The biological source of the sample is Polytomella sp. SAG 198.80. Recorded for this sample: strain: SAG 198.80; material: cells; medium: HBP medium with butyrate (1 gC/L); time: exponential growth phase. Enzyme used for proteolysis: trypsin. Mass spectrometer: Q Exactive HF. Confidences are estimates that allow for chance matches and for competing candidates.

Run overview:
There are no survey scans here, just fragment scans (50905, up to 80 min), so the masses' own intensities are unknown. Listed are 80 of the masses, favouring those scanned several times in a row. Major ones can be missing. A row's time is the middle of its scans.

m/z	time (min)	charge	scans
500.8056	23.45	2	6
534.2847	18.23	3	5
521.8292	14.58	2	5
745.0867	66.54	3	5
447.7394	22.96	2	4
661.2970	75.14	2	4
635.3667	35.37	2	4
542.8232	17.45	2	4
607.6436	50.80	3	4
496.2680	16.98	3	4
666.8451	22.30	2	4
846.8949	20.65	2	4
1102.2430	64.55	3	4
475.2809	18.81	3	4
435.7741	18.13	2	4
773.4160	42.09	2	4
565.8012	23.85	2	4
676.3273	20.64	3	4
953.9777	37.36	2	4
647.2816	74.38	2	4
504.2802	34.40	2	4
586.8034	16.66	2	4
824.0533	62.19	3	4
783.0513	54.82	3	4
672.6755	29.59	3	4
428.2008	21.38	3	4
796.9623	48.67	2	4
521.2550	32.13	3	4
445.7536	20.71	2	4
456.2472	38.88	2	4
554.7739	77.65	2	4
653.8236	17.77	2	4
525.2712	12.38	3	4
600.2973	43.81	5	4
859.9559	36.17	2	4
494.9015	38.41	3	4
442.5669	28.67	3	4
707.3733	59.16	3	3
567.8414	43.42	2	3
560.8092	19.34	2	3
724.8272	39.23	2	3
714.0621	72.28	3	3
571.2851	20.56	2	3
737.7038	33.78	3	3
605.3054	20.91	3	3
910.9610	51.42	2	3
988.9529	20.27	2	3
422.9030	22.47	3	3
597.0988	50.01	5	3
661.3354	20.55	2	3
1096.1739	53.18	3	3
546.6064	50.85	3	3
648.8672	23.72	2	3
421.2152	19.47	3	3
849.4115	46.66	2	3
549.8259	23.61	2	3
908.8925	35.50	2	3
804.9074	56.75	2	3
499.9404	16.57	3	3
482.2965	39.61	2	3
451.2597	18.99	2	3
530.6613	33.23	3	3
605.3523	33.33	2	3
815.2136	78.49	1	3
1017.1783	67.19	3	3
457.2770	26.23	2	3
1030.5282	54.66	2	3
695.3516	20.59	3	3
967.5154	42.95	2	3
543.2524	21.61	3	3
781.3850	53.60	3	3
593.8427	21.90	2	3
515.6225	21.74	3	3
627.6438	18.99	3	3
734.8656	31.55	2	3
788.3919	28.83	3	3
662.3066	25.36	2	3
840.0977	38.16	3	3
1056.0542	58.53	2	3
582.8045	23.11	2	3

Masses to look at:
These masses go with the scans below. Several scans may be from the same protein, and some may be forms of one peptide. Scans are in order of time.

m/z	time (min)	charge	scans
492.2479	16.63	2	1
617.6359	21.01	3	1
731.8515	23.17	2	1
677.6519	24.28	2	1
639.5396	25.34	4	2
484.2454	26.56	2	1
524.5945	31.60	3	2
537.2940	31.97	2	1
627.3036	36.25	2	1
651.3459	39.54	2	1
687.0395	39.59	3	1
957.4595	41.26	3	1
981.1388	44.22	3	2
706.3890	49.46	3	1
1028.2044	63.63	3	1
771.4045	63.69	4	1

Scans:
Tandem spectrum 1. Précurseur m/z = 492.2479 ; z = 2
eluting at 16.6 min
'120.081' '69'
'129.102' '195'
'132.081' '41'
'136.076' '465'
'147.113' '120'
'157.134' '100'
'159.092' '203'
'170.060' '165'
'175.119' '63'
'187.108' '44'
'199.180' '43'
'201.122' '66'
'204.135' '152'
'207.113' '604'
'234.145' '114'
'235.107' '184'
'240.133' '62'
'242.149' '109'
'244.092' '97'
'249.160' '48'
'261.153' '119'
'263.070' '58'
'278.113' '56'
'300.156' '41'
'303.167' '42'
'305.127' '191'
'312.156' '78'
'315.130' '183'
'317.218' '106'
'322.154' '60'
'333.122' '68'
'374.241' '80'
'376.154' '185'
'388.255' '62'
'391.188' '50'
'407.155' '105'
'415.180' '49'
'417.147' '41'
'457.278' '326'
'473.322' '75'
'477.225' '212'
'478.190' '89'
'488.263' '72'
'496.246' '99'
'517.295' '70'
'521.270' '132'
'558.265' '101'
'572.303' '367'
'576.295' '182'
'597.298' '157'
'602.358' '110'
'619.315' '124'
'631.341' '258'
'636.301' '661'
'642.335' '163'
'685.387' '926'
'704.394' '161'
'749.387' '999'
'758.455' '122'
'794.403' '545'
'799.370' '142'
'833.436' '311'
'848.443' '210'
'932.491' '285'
Match: AYLDM(+15.99)LNK
Confidence: 0.99
Runners-up: none in contention
From: superoxide dismutase (PPAR00522_LOCUS9956, A0A7S0YFL5, Polytomella parva)
Peak identities:
- 147.113: y1
- 261.153: y2
- 374.241: y3
- 521.270: y4
- 636.301: y5
- 749.387: y6
- 235.107: b2
- 129.102: y1-H2O
- 457.278: y4-CH4SO
- 572.303: y5-CH4SO
- 685.387: y6-CH4SO
- 207.113: a2
- 376.154: internal LDM(+15.99)
- 136.076: imm. Y

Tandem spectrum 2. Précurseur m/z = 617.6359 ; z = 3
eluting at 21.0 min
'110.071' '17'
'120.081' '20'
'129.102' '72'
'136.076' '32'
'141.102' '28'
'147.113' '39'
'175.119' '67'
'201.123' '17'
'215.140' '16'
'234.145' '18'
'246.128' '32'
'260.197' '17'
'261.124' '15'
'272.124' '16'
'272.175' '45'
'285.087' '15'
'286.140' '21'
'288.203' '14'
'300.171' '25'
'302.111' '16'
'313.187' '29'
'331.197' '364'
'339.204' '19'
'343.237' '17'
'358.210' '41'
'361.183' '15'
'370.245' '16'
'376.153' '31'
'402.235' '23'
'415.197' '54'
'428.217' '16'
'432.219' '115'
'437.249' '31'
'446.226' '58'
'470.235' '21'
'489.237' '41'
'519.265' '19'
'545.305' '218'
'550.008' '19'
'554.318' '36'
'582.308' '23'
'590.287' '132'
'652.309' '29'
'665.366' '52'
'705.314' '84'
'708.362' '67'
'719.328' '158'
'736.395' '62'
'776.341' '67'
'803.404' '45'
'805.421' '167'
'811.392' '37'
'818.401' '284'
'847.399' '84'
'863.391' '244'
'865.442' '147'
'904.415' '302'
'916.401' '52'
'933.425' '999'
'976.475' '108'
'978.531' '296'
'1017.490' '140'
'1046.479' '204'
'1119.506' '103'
Match: KLPYDEGENPYIAADR
Confidence: 0.90
Runners-up: none in contention
From: PFU domain-containing protein (PPAR00522_LOCUS20632, A0A7S0VIL6, Polytomella parva)
Peak identities:
- 175.119: y1
- 361.183: y3
- 432.219: y4
- 545.305: y5
- 708.362: y6
- 805.421: y7
- 1046.479: b9
- 415.197: y4-NH3
- 136.076: imm. Y

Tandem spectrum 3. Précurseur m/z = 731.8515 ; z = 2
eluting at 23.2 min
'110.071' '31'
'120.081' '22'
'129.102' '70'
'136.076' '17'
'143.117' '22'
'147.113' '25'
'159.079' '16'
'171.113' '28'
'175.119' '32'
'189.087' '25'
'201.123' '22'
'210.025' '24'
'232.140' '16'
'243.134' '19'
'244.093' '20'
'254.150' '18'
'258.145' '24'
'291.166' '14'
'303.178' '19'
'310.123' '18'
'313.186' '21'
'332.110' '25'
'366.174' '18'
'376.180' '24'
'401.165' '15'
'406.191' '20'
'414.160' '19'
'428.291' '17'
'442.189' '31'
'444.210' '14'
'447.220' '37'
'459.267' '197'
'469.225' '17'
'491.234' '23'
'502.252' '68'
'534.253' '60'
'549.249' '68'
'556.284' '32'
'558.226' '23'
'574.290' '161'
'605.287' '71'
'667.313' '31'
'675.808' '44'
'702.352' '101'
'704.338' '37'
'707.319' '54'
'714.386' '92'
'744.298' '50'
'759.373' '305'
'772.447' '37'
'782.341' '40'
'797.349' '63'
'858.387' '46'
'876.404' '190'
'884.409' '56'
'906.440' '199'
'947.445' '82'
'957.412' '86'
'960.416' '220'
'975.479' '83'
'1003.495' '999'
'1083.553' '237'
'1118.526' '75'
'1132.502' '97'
Match: GLSSDPFGQN(+0.98)GAVGR
Confidence: 0.99
Runners-up: none in contention
From: Squalene cyclase N-terminal domain-containing protein (PPAR00522_LOCUS6556, A0A7S0UZ94, Polytomella parva)
Peak identities:
- 175.119: y1
- 232.140: y2
- 459.267: y5
- 574.290: y6
- 702.352: y7
- 759.373: y8
- 906.440: y9
- 1003.495: y10
- 502.252: y10++
- 1118.526: y11
- 171.113: b2
- 258.145: b3
- 442.189: b5-H2O
- 143.117: a2
- 201.123: internal LS
- 244.093: internal QN(+0.98)
- 120.081: imm. F

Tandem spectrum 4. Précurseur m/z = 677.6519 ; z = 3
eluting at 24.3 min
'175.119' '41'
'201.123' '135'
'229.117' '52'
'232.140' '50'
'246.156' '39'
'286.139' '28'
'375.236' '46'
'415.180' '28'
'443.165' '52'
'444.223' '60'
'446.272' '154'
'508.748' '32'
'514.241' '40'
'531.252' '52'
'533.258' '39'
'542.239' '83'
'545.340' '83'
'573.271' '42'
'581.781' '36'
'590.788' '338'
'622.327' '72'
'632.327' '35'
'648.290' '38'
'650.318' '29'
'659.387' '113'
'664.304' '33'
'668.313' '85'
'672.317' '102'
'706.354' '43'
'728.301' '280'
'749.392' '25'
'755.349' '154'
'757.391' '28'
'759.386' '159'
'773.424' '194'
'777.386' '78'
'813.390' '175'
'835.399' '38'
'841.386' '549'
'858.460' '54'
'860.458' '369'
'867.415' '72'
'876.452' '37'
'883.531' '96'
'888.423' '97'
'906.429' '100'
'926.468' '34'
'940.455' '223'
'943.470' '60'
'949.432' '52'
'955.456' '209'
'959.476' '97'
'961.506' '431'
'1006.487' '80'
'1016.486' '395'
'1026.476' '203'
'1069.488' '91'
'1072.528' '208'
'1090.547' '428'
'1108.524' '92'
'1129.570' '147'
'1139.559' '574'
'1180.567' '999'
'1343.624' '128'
Match: DLGSSDLYPQSLSHSPN(+0.98)GR
Confidence: 0.95
Runners-up: none in contention
From: Beta'-coat protein (PPAR00522_LOCUS19012, A0A7S0VFA5, Polytomella parva)
Peak identities:
- 175.119: y1
- 232.140: y2
- 444.223: y4
- 531.252: y5
- 668.313: y6
- 755.349: y7
- 955.456: y9
- 1180.567: y11
- 590.788: y11++
- 1343.624: y12
- 672.317: y12++
- 229.117: b2
- 286.139: b3
- 533.258: y10-H2O++
- 581.781: y11-H2O++
- 201.123: a2

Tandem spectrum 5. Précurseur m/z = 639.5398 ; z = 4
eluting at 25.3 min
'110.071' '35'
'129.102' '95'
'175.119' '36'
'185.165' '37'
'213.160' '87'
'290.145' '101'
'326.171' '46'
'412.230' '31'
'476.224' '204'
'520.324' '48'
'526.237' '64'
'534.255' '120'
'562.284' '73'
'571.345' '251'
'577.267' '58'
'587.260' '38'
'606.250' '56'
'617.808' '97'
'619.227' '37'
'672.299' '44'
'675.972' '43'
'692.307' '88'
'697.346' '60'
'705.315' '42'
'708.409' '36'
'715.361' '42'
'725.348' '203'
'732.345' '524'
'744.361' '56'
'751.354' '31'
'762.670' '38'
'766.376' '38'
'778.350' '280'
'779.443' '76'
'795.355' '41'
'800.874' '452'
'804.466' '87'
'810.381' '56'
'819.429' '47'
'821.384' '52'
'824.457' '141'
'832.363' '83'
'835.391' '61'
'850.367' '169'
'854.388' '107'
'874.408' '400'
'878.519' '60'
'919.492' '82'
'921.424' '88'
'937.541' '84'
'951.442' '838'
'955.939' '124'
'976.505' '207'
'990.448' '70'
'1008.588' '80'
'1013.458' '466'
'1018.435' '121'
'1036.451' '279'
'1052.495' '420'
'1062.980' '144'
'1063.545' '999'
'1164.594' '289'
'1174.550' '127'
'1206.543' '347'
Match: GVNC(+57.02)VDYFHGGDRPYLVSGGDDR
Confidence: 0.99
Runners-up: none in contention
From: Beta'-coat protein (PPAR00522_LOCUS19012, A0A7S0VFA5, Polytomella parva)
Peak identities:
- 175.119: y1
- 290.145: y2
- 606.250: y6
- 705.315: y7
- 617.808: y11++
- 732.345: y14++
- 800.874: y15++
- 534.255: y15+++
- 874.408: y16++
- 955.939: y17++
- 1013.458: y18++
- 675.972: y18+++
- 1062.980: y19++
- 129.102: a2
- 110.071: imm. H
Looks chimeric with: ITSGDANVFVVR/2 at m/z 639.35, with y4 520.324, y7 804.466, y8 919.492, y10 1063.545, y11 1164.594

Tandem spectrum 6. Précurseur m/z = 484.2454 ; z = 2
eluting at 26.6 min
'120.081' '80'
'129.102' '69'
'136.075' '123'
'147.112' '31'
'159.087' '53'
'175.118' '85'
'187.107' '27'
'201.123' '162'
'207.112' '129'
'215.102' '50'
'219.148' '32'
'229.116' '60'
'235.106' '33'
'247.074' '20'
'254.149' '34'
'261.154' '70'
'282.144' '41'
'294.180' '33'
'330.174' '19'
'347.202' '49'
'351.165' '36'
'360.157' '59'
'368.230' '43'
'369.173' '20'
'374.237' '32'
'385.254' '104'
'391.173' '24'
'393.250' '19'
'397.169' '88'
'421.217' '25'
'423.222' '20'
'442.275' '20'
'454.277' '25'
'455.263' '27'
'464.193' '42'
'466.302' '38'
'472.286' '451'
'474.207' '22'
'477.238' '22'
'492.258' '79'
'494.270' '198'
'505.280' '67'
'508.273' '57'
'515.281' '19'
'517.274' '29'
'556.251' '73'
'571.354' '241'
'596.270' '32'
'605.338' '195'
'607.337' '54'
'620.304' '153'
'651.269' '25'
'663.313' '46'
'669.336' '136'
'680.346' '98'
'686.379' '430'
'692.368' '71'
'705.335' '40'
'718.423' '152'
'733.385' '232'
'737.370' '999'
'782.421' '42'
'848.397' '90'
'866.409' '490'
Compared with scan 1, the neutral mass is about 16.00 Da lighter. The peaks in common include that scan's b2, y1, y2 and y3. Shifted by that mass: scan 1's y5 to 620.304, y6 to 733.385.
Match: AYLDMLNK
Confidence: 0.90
Runners-up: none in contention
From: superoxide dismutase (PPAR00522_LOCUS9956, A0A7S0YFL5, Polytomella parva)
Peak identities:
- 147.112: y1
- 261.154: y2
- 374.237: y3
- 505.280: y4
- 620.304: y5
- 733.385: y6
- 235.106: b2
- 129.102: y1-H2O
- 207.112: a2
- 136.075: imm. Y

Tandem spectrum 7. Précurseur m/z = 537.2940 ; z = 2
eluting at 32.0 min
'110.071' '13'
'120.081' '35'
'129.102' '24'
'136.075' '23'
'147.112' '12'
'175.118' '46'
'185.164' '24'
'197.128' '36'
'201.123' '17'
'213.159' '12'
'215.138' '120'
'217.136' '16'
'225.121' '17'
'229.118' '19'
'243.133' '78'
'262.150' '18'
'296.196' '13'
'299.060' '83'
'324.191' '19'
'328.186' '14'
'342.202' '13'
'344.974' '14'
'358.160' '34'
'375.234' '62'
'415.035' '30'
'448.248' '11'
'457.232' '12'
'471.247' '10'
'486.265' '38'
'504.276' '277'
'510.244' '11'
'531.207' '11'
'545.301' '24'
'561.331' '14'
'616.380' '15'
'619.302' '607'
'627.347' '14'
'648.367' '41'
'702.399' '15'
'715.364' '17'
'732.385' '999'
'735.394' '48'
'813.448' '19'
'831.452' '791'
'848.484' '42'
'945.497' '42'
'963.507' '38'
Match: ELVLDELSR
Confidence: 0.99
Runners-up: none in contention
From: Dynamin stalk domain-containing protein (PPAR00522_LOCUS448, A0A7S0Y764, Polytomella parva)
Peak identities:
- 175.118: y1
- 262.150: y2
- 375.234: y3
- 504.276: y4
- 619.302: y5
- 732.385: y6
- 831.452: y7
- 243.133: b2
- 342.202: b3
- 486.265: y4-H2O
- 715.364: y6-NH3
- 813.448: y7-H2O
- 225.121: b2-H2O
- 324.191: b3-H2O
- 215.138: a2
- 185.164: internal LV-CO
- 201.123: internal LS
- 213.159: internal LV
- 229.118: internal LD
- 328.186: internal VLD
- 358.160: internal LDE

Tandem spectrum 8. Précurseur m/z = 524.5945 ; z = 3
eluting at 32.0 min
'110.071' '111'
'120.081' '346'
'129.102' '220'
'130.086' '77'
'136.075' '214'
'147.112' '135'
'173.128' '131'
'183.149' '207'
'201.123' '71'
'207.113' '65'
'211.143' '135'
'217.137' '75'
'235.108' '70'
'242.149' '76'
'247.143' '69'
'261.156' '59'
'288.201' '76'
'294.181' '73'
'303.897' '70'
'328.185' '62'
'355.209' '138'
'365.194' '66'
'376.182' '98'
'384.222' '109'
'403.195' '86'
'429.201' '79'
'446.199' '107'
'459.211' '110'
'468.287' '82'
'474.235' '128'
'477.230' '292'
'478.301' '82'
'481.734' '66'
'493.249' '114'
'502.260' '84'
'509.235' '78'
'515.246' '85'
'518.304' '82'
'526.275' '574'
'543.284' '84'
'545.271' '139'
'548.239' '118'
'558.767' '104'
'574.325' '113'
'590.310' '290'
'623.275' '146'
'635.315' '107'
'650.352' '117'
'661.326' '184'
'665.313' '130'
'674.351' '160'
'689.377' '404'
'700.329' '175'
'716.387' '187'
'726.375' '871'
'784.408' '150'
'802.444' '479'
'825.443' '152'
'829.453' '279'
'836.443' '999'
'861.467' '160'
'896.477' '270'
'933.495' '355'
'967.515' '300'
Match: SDPSFAAAVEELHAK
Confidence: 0.99
Runners-up: none in contention
From: Acyltransferase (PPAR00522_LOCUS17461, A0A7S0YRY4, Polytomella parva)
Peak identities:
- 147.112: y1
- 355.209: y3
- 468.287: y4
- 726.375: y6
- 825.443: y7
- 896.477: y8
- 967.515: y9
- 129.102: y1-H2O
- 130.086: y1-NH3
- 201.123: y2-NH3
- 242.149: internal AAV
- 403.195: internal PSFA
- 474.235: internal PSFAA
- 509.235: internal EELH
- 545.271: internal PSFAAA
- 110.071: imm. H
- 120.081: imm. F

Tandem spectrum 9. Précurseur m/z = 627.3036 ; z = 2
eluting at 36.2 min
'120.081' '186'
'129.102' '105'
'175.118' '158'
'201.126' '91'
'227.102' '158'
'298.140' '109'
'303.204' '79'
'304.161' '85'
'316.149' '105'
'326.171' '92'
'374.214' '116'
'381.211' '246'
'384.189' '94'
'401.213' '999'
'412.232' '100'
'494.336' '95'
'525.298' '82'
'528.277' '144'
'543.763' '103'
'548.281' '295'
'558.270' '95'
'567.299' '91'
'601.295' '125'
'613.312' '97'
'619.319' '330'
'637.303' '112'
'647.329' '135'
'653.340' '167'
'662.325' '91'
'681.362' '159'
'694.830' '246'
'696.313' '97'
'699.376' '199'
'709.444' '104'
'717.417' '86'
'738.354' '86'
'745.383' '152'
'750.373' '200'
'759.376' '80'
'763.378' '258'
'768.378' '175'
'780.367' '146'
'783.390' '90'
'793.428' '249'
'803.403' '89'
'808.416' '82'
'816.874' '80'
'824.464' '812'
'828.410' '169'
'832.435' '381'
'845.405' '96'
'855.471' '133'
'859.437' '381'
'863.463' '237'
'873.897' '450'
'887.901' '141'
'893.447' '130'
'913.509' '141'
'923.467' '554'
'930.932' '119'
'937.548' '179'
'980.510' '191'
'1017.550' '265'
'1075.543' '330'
Match: unknown

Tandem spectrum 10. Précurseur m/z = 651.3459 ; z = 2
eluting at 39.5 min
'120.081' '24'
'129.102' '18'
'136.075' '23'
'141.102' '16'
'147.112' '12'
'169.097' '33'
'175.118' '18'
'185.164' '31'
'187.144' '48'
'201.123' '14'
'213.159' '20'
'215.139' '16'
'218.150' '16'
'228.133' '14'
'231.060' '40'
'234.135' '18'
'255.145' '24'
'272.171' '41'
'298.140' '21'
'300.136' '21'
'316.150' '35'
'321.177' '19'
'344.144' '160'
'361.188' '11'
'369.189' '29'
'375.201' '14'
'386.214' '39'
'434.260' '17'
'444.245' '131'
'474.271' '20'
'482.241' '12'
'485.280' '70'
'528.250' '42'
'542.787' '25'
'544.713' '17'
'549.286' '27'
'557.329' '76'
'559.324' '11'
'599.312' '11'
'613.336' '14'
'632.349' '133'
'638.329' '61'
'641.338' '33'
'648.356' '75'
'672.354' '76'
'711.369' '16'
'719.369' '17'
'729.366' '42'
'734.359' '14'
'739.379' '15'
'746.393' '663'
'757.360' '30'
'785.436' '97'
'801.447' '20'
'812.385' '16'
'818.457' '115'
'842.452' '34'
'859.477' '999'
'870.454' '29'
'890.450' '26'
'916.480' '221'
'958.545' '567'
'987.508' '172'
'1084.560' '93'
Match: DDIVINFVNPR
Confidence: 0.99
Runners-up: none in contention
From: Nascent polypeptide-associated complex subunit beta (PPAR00522_LOCUS12989, A0A6U0WIK2, Polytomella parva)
Peak identities:
- 175.118: y1
- 272.171: y2
- 386.214: y3
- 485.280: y4
- 632.349: y5
- 746.393: y6
- 859.477: y7
- 958.545: y8
- 231.060: b2
- 344.144: b3
- 916.480: b8
- 255.145: y2-NH3
- 369.189: y3-NH3
- 729.366: y6-NH3
- 842.452: y7-NH3
- 316.150: a3
- 185.164: internal IV-CO
- 213.159: internal IV
- 228.133: internal IN
- 361.188: internal NFV
- 375.201: internal INF
- 474.271: internal VINF
- 120.081: imm. F

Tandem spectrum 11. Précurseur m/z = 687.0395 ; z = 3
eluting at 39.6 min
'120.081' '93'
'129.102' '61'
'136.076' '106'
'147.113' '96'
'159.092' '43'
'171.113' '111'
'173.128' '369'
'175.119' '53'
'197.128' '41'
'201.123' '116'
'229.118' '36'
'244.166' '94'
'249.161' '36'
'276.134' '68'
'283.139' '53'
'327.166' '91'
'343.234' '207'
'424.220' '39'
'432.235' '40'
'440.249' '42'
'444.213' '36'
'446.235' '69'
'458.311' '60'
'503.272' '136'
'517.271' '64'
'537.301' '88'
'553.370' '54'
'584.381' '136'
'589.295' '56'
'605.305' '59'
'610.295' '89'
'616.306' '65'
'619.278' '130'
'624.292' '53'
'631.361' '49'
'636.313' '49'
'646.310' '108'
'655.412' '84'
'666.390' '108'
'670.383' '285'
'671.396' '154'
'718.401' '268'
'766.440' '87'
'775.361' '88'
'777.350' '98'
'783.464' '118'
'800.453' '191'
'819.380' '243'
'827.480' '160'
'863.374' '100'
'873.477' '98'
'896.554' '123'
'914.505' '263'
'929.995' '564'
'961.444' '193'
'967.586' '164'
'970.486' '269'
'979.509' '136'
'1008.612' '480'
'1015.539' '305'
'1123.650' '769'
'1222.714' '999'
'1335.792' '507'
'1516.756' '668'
Match: SLGSDYTLVDGERLPLPVK
Confidence: 0.99
Runners-up: none in contention
From: Beta'-coat protein (PPAR00522_LOCUS19012, A0A7S0VFA5, Polytomella parva)
Peak identities:
- 147.113: y1
- 343.234: y3
- 553.370: y5
- 1008.612: y9
- 1123.650: y10
- 1222.714: y11
- 1335.792: y12
- 800.453: y14++
- 929.995: y17++
- 201.123: b2
- 129.102: y1-H2O
- 327.166: b4-H2O
- 819.380: b8-H2O
- 173.128: a2
- 171.113: internal LG
- 197.128: internal PV
- 136.076: imm. Y
Looks chimeric with: AFGMAIQAPLAGVK/2 at m/z 687.39, with b3 276.134, y7 655.412, y9 896.554, y10 967.586

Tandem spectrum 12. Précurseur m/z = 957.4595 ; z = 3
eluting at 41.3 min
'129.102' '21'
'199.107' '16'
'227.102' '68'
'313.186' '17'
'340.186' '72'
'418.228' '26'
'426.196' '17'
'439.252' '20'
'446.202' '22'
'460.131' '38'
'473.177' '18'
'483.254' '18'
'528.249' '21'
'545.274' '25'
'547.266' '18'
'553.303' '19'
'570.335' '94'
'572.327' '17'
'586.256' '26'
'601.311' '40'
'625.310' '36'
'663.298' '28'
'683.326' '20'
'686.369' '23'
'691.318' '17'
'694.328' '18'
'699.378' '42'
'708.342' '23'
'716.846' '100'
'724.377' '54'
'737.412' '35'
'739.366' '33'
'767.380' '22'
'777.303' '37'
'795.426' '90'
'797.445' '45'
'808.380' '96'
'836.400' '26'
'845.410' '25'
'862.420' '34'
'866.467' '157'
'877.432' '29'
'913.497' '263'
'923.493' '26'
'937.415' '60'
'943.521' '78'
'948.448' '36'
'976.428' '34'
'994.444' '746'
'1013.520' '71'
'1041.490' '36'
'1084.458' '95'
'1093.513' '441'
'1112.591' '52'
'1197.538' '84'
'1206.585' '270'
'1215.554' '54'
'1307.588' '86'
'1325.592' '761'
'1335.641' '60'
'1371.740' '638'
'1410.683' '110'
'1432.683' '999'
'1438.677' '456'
Match: AGIKPQEAAGGDDDIPELVGENFEEAAK
Confidence: 0.99
Runners-up: none in contention
From: Nascent polypeptide-associated complex subunit beta (PPAR00522_LOCUS12989, A0A6U0WIK2, Polytomella parva)
Peak identities:
- 418.228: y4
- 547.266: y5
- 694.328: y6
- 808.380: y7
- 937.415: y8
- 994.444: y9
- 1093.513: y10
- 1206.585: y11
- 1335.641: y12
- 1432.683: y13
- 716.846: y13++
- 795.426: b8
- 866.467: b9
- 923.493: b10
- 1325.592: b14
- 663.298: b14++
- 1438.677: b15
- 129.102: y1-H2O
- 976.428: y9-H2O
- 708.342: y13-NH3++
- 1307.588: b14-H2O
- 1410.683: a15
- 199.107: internal PE-CO
- 227.102: internal PE
- 340.186: internal IPE
- 426.196: internal PQEA
- 439.252: internal PELV
- 483.254: internal KPQE

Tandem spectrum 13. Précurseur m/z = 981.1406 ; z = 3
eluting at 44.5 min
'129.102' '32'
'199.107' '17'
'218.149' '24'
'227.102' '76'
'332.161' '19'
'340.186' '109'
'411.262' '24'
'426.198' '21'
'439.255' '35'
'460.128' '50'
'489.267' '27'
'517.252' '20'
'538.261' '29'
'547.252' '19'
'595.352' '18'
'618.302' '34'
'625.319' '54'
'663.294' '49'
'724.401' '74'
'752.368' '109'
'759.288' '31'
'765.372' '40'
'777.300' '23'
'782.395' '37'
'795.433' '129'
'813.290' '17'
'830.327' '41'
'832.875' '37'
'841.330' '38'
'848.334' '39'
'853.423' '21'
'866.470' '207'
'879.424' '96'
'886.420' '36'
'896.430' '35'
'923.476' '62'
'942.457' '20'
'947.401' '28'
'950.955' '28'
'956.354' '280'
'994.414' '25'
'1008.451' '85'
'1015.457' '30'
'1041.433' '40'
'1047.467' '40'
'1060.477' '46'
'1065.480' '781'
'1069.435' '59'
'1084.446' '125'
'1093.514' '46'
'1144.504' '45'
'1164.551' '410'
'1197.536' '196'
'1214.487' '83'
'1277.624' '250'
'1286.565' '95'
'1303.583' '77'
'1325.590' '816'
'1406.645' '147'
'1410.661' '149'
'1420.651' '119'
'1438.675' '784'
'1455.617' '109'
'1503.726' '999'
Compared with scan 12, the neutral mass is about 71.04 Da heavier. Recurring here: scan 12's b8, b9, b10, b14, b14++ and b15. Shifted by that mass: scan 12's y4 to 489.267 (y5 here), y5 to 618.302 (y6 here), y6 to 765.372 (y7 here), y7 to 879.424 (y8 here), y8 to 1008.451 (y9 here).
Match: AGIKPQEAAGGDDDIPELVGENFEEAAKA
Confidence: 0.99
Runners-up: none in contention
From: Nascent polypeptide-associated complex subunit beta (PPAR00522_LOCUS12989, A0A6U0WIK2, Polytomella parva)
Peak identities:
- 218.149: y2
- 489.267: y5
- 618.302: y6
- 765.372: y7
- 879.424: y8
- 1008.451: y9
- 1065.480: y10
- 1164.551: y11
- 1277.624: y12
- 1503.726: y14
- 752.368: y14++
- 1286.565: y25++
- 595.352: b6
- 724.401: b7
- 795.433: b8
- 866.470: b9
- 923.476: b10
- 1325.590: b14
- 663.294: b14++
- 1438.675: b15
- 1047.467: y10-H2O
- 1420.651: b15-H2O
- 199.107: internal PE-CO
- 227.102: internal PE
- 340.186: internal IPE
- 426.198: internal PQEA
- 439.255: internal PELV
- 625.319: internal PELVGE

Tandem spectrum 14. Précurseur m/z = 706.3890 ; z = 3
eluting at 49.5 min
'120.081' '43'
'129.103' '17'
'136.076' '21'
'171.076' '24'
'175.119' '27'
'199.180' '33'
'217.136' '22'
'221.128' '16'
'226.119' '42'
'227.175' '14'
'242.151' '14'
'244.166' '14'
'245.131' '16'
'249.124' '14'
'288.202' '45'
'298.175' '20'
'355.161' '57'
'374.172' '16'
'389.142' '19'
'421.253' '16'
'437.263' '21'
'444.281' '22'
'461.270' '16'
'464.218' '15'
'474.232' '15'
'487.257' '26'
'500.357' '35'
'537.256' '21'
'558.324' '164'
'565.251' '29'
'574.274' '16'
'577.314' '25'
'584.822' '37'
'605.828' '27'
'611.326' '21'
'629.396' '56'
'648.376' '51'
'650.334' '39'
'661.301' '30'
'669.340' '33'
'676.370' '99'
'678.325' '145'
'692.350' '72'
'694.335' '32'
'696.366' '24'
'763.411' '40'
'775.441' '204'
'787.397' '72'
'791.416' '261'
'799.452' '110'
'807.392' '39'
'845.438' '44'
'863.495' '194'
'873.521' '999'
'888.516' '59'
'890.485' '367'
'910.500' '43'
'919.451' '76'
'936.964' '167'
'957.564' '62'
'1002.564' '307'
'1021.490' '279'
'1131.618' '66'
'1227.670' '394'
Match: NGAGAGHLLVPQEPFELLVR
Confidence: 0.90
Runners-up: none in contention
From: Dynamin stalk domain-containing protein (PPAR00522_LOCUS448, A0A7S0Y764, Polytomella parva)
Peak identities:
- 175.119: y1
- 500.357: y4
- 629.396: y5
- 873.521: y7
- 437.263: y7++
- 1002.564: y8
- 1227.670: y10
- 565.251: b7
- 678.325: b8
- 791.416: b9
- 890.485: b10
- 605.828: y10-NH3++
- 661.301: b8-NH3
- 537.256: a7
- 650.334: a8
- 199.180: internal LL-CO
- 217.136: internal PF-CO
- 226.119: internal PQ
- 227.175: internal LL
- 245.131: internal PF
- 355.161: internal PQE
- 374.172: internal EPF
- 421.253: internal GHLL
- 487.257: internal PFEL
- 120.081: imm. F

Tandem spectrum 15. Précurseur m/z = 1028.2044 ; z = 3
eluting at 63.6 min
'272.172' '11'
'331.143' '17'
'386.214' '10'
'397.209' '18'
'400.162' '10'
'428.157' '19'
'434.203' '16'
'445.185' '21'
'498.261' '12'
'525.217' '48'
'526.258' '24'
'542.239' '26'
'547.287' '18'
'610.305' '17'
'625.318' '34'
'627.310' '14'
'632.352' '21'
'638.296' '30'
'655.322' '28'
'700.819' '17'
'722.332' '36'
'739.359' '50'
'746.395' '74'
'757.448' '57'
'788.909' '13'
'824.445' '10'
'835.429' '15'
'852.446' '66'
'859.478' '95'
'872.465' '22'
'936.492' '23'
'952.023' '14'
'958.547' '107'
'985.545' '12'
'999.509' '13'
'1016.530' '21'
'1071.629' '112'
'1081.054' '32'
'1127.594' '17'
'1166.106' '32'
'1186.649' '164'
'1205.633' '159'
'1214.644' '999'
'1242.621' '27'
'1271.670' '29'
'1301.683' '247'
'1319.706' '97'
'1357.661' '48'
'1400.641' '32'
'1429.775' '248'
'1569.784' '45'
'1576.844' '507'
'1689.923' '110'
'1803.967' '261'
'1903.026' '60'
Relative to scan 10, this peptide measures about 1780.91 Da heavier. Recurring here: that scan's y2, y3, y5, y6, y7 and y8.
Match: LGC(+57.02)NPIPGIEEVNIFKDDIVINFVNPR
Confidence: 0.99
Runners-up: none in contention
From: Nascent polypeptide-associated complex subunit beta (PPAR00522_LOCUS12989, A0A6U0WIK2, Polytomella parva)
Peak identities:
- 272.172: y2
- 386.214: y3
- 632.352: y5
- 746.395: y6
- 859.478: y7
- 958.547: y8
- 1071.629: y9
- 1186.649: y10
- 1301.683: y11
- 1429.775: y12
- 1576.844: y13
- 1689.923: y14
- 1803.967: y15
- 1903.026: y16
- 952.023: y16++
- 1081.054: y18++
- 1166.106: y20++
- 1214.644: y21++
- 1319.706: y23++
- 331.143: b3
- 445.185: b4
- 542.239: b5
- 655.322: b6
- 1205.633: y21-H2O++
- 428.157: b4-NH3
- 525.217: b5-NH3
- 638.296: b6-NH3
- 397.209: internal PGIE
- 625.318: internal PGIEEV

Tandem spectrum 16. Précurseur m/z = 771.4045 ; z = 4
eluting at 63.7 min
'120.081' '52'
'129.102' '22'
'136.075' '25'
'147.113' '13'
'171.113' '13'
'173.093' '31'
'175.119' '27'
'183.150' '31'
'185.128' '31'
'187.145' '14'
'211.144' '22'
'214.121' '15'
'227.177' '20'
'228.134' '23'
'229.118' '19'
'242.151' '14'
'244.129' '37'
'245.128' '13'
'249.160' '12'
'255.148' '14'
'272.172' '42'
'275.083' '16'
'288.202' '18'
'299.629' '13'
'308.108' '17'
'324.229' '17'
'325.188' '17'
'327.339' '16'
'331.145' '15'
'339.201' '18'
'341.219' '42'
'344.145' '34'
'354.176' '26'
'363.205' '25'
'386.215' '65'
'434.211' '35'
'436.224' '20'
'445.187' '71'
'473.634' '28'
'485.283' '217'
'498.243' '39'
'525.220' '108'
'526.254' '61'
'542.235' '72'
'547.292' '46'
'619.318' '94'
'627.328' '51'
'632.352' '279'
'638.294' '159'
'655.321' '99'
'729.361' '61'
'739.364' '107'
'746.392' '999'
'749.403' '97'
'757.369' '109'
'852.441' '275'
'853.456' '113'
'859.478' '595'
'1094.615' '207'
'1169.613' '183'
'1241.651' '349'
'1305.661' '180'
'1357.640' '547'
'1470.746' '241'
Same neutral mass as scan 15, in a different charge state and at about the same time. Shared peaks include that scan's b4, b5, b6, y2, y3, y5, y6 and y7.
Match: LGC(+57.02)NPIPGIEEVNIFKDDIVINFVNPR
Confidence: 0.90
Runners-up: none in contention
From: Nascent polypeptide-associated complex subunit beta (PPAR00522_LOCUS12989, A0A6U0WIK2, Polytomella parva)
Peak identities:
- 175.119: y1
- 272.172: y2
- 386.215: y3
- 485.283: y4
- 632.352: y5
- 746.392: y6
- 859.478: y7
- 171.113: b2
- 331.145: b3
- 445.187: b4
- 542.235: b5
- 655.321: b6
- 255.148: y2-NH3
- 729.361: y6-NH3
- 638.294: b6-NH3
- 627.328: a6
- 183.150: internal PI-CO
- 211.144: internal PI
- 214.121: internal VN
- 228.134: internal NI
- 229.118: internal EV
- 244.129: internal KD
- 275.083: internal C(+57.02)N
- 325.188: internal NPI
- 344.145: internal DDI
- 526.254: internal PGIEE
- 120.081: imm. F

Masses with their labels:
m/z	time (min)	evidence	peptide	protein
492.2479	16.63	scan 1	AYLDM(+15.99)LNK	superoxide dismutase (A0A7S0YFL5)
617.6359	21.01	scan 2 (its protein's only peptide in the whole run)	KLPYDEGENPYIAADR	PFU domain-containing protein (A0A7S0VIL6) (rests on one peptide)
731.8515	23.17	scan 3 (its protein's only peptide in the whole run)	GLSSDPFGQN(+0.98)GAVGR	Squalene cyclase N-terminal domain-containing protein (A0A7S0UZ94) (rests on one peptide)
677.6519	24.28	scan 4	DLGSSDLYPQSLSHSPN(+0.98)GR	Beta'-coat protein (A0A7S0VFA5)
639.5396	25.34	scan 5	GVNC(+57.02)VDYFHGGDRPYLVSGGDDR	Beta'-coat protein (A0A7S0VFA5)
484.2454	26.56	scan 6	AYLDMLNK	superoxide dismutase (A0A7S0YFL5)
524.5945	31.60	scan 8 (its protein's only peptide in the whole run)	SDPSFAAAVEELHAK	Acyltransferase (A0A7S0YRY4) (rests on one peptide)
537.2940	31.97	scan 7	ELVLDELSR	Dynamin stalk domain-containing protein (A0A7S0Y764)
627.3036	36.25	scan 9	no label	-
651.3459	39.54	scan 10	DDIVINFVNPR	Nascent polypeptide-associated complex subunit beta (A0A6U0WIK2)
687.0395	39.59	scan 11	SLGSDYTLVDGERLPLPVK	Beta'-coat protein (A0A7S0VFA5)
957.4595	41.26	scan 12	AGIKPQEAAGGDDDIPELVGENFEEAAK	Nascent polypeptide-associated complex subunit beta (A0A6U0WIK2)
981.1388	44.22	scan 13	AGIKPQEAAGGDDDIPELVGENFEEAAKA	Nascent polypeptide-associated complex subunit beta (A0A6U0WIK2)
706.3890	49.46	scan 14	NGAGAGHLLVPQEPFELLVR	Dynamin stalk domain-containing protein (A0A7S0Y764)
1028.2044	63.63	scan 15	LGC(+57.02)NPIPGIEEVNIFKDDIVINFVNPR	Nascent polypeptide-associated complex subunit beta (A0A6U0WIK2)
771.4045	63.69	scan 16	LGC(+57.02)NPIPGIEEVNIFKDDIVINFVNPR	Nascent polypeptide-associated complex subunit beta (A0A6U0WIK2)

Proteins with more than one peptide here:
- Scans 4, 5 and 11: 3 peptides of Beta'-coat protein (PPAR00522_LOCUS19012, A0A7S0VFA5, Polytomella parva). These scans cover residues 187-209 and 329-366 of its 513 residues.
- Scans 7 and 14: 2 peptides of Dynamin stalk domain-containing protein (PPAR00522_LOCUS448, A0A7S0Y764, Polytomella parva). These scans cover residues 104-123 and 138-146 of its 221 residues.
- Scans 10, 12, 13, 15 and 16: 4 peptides of Nascent polypeptide-associated complex subunit beta (PPAR00522_LOCUS12989, A0A6U0WIK2, Polytomella parva). These scans cover residues 46-72 and 122-150 of its 150 residues.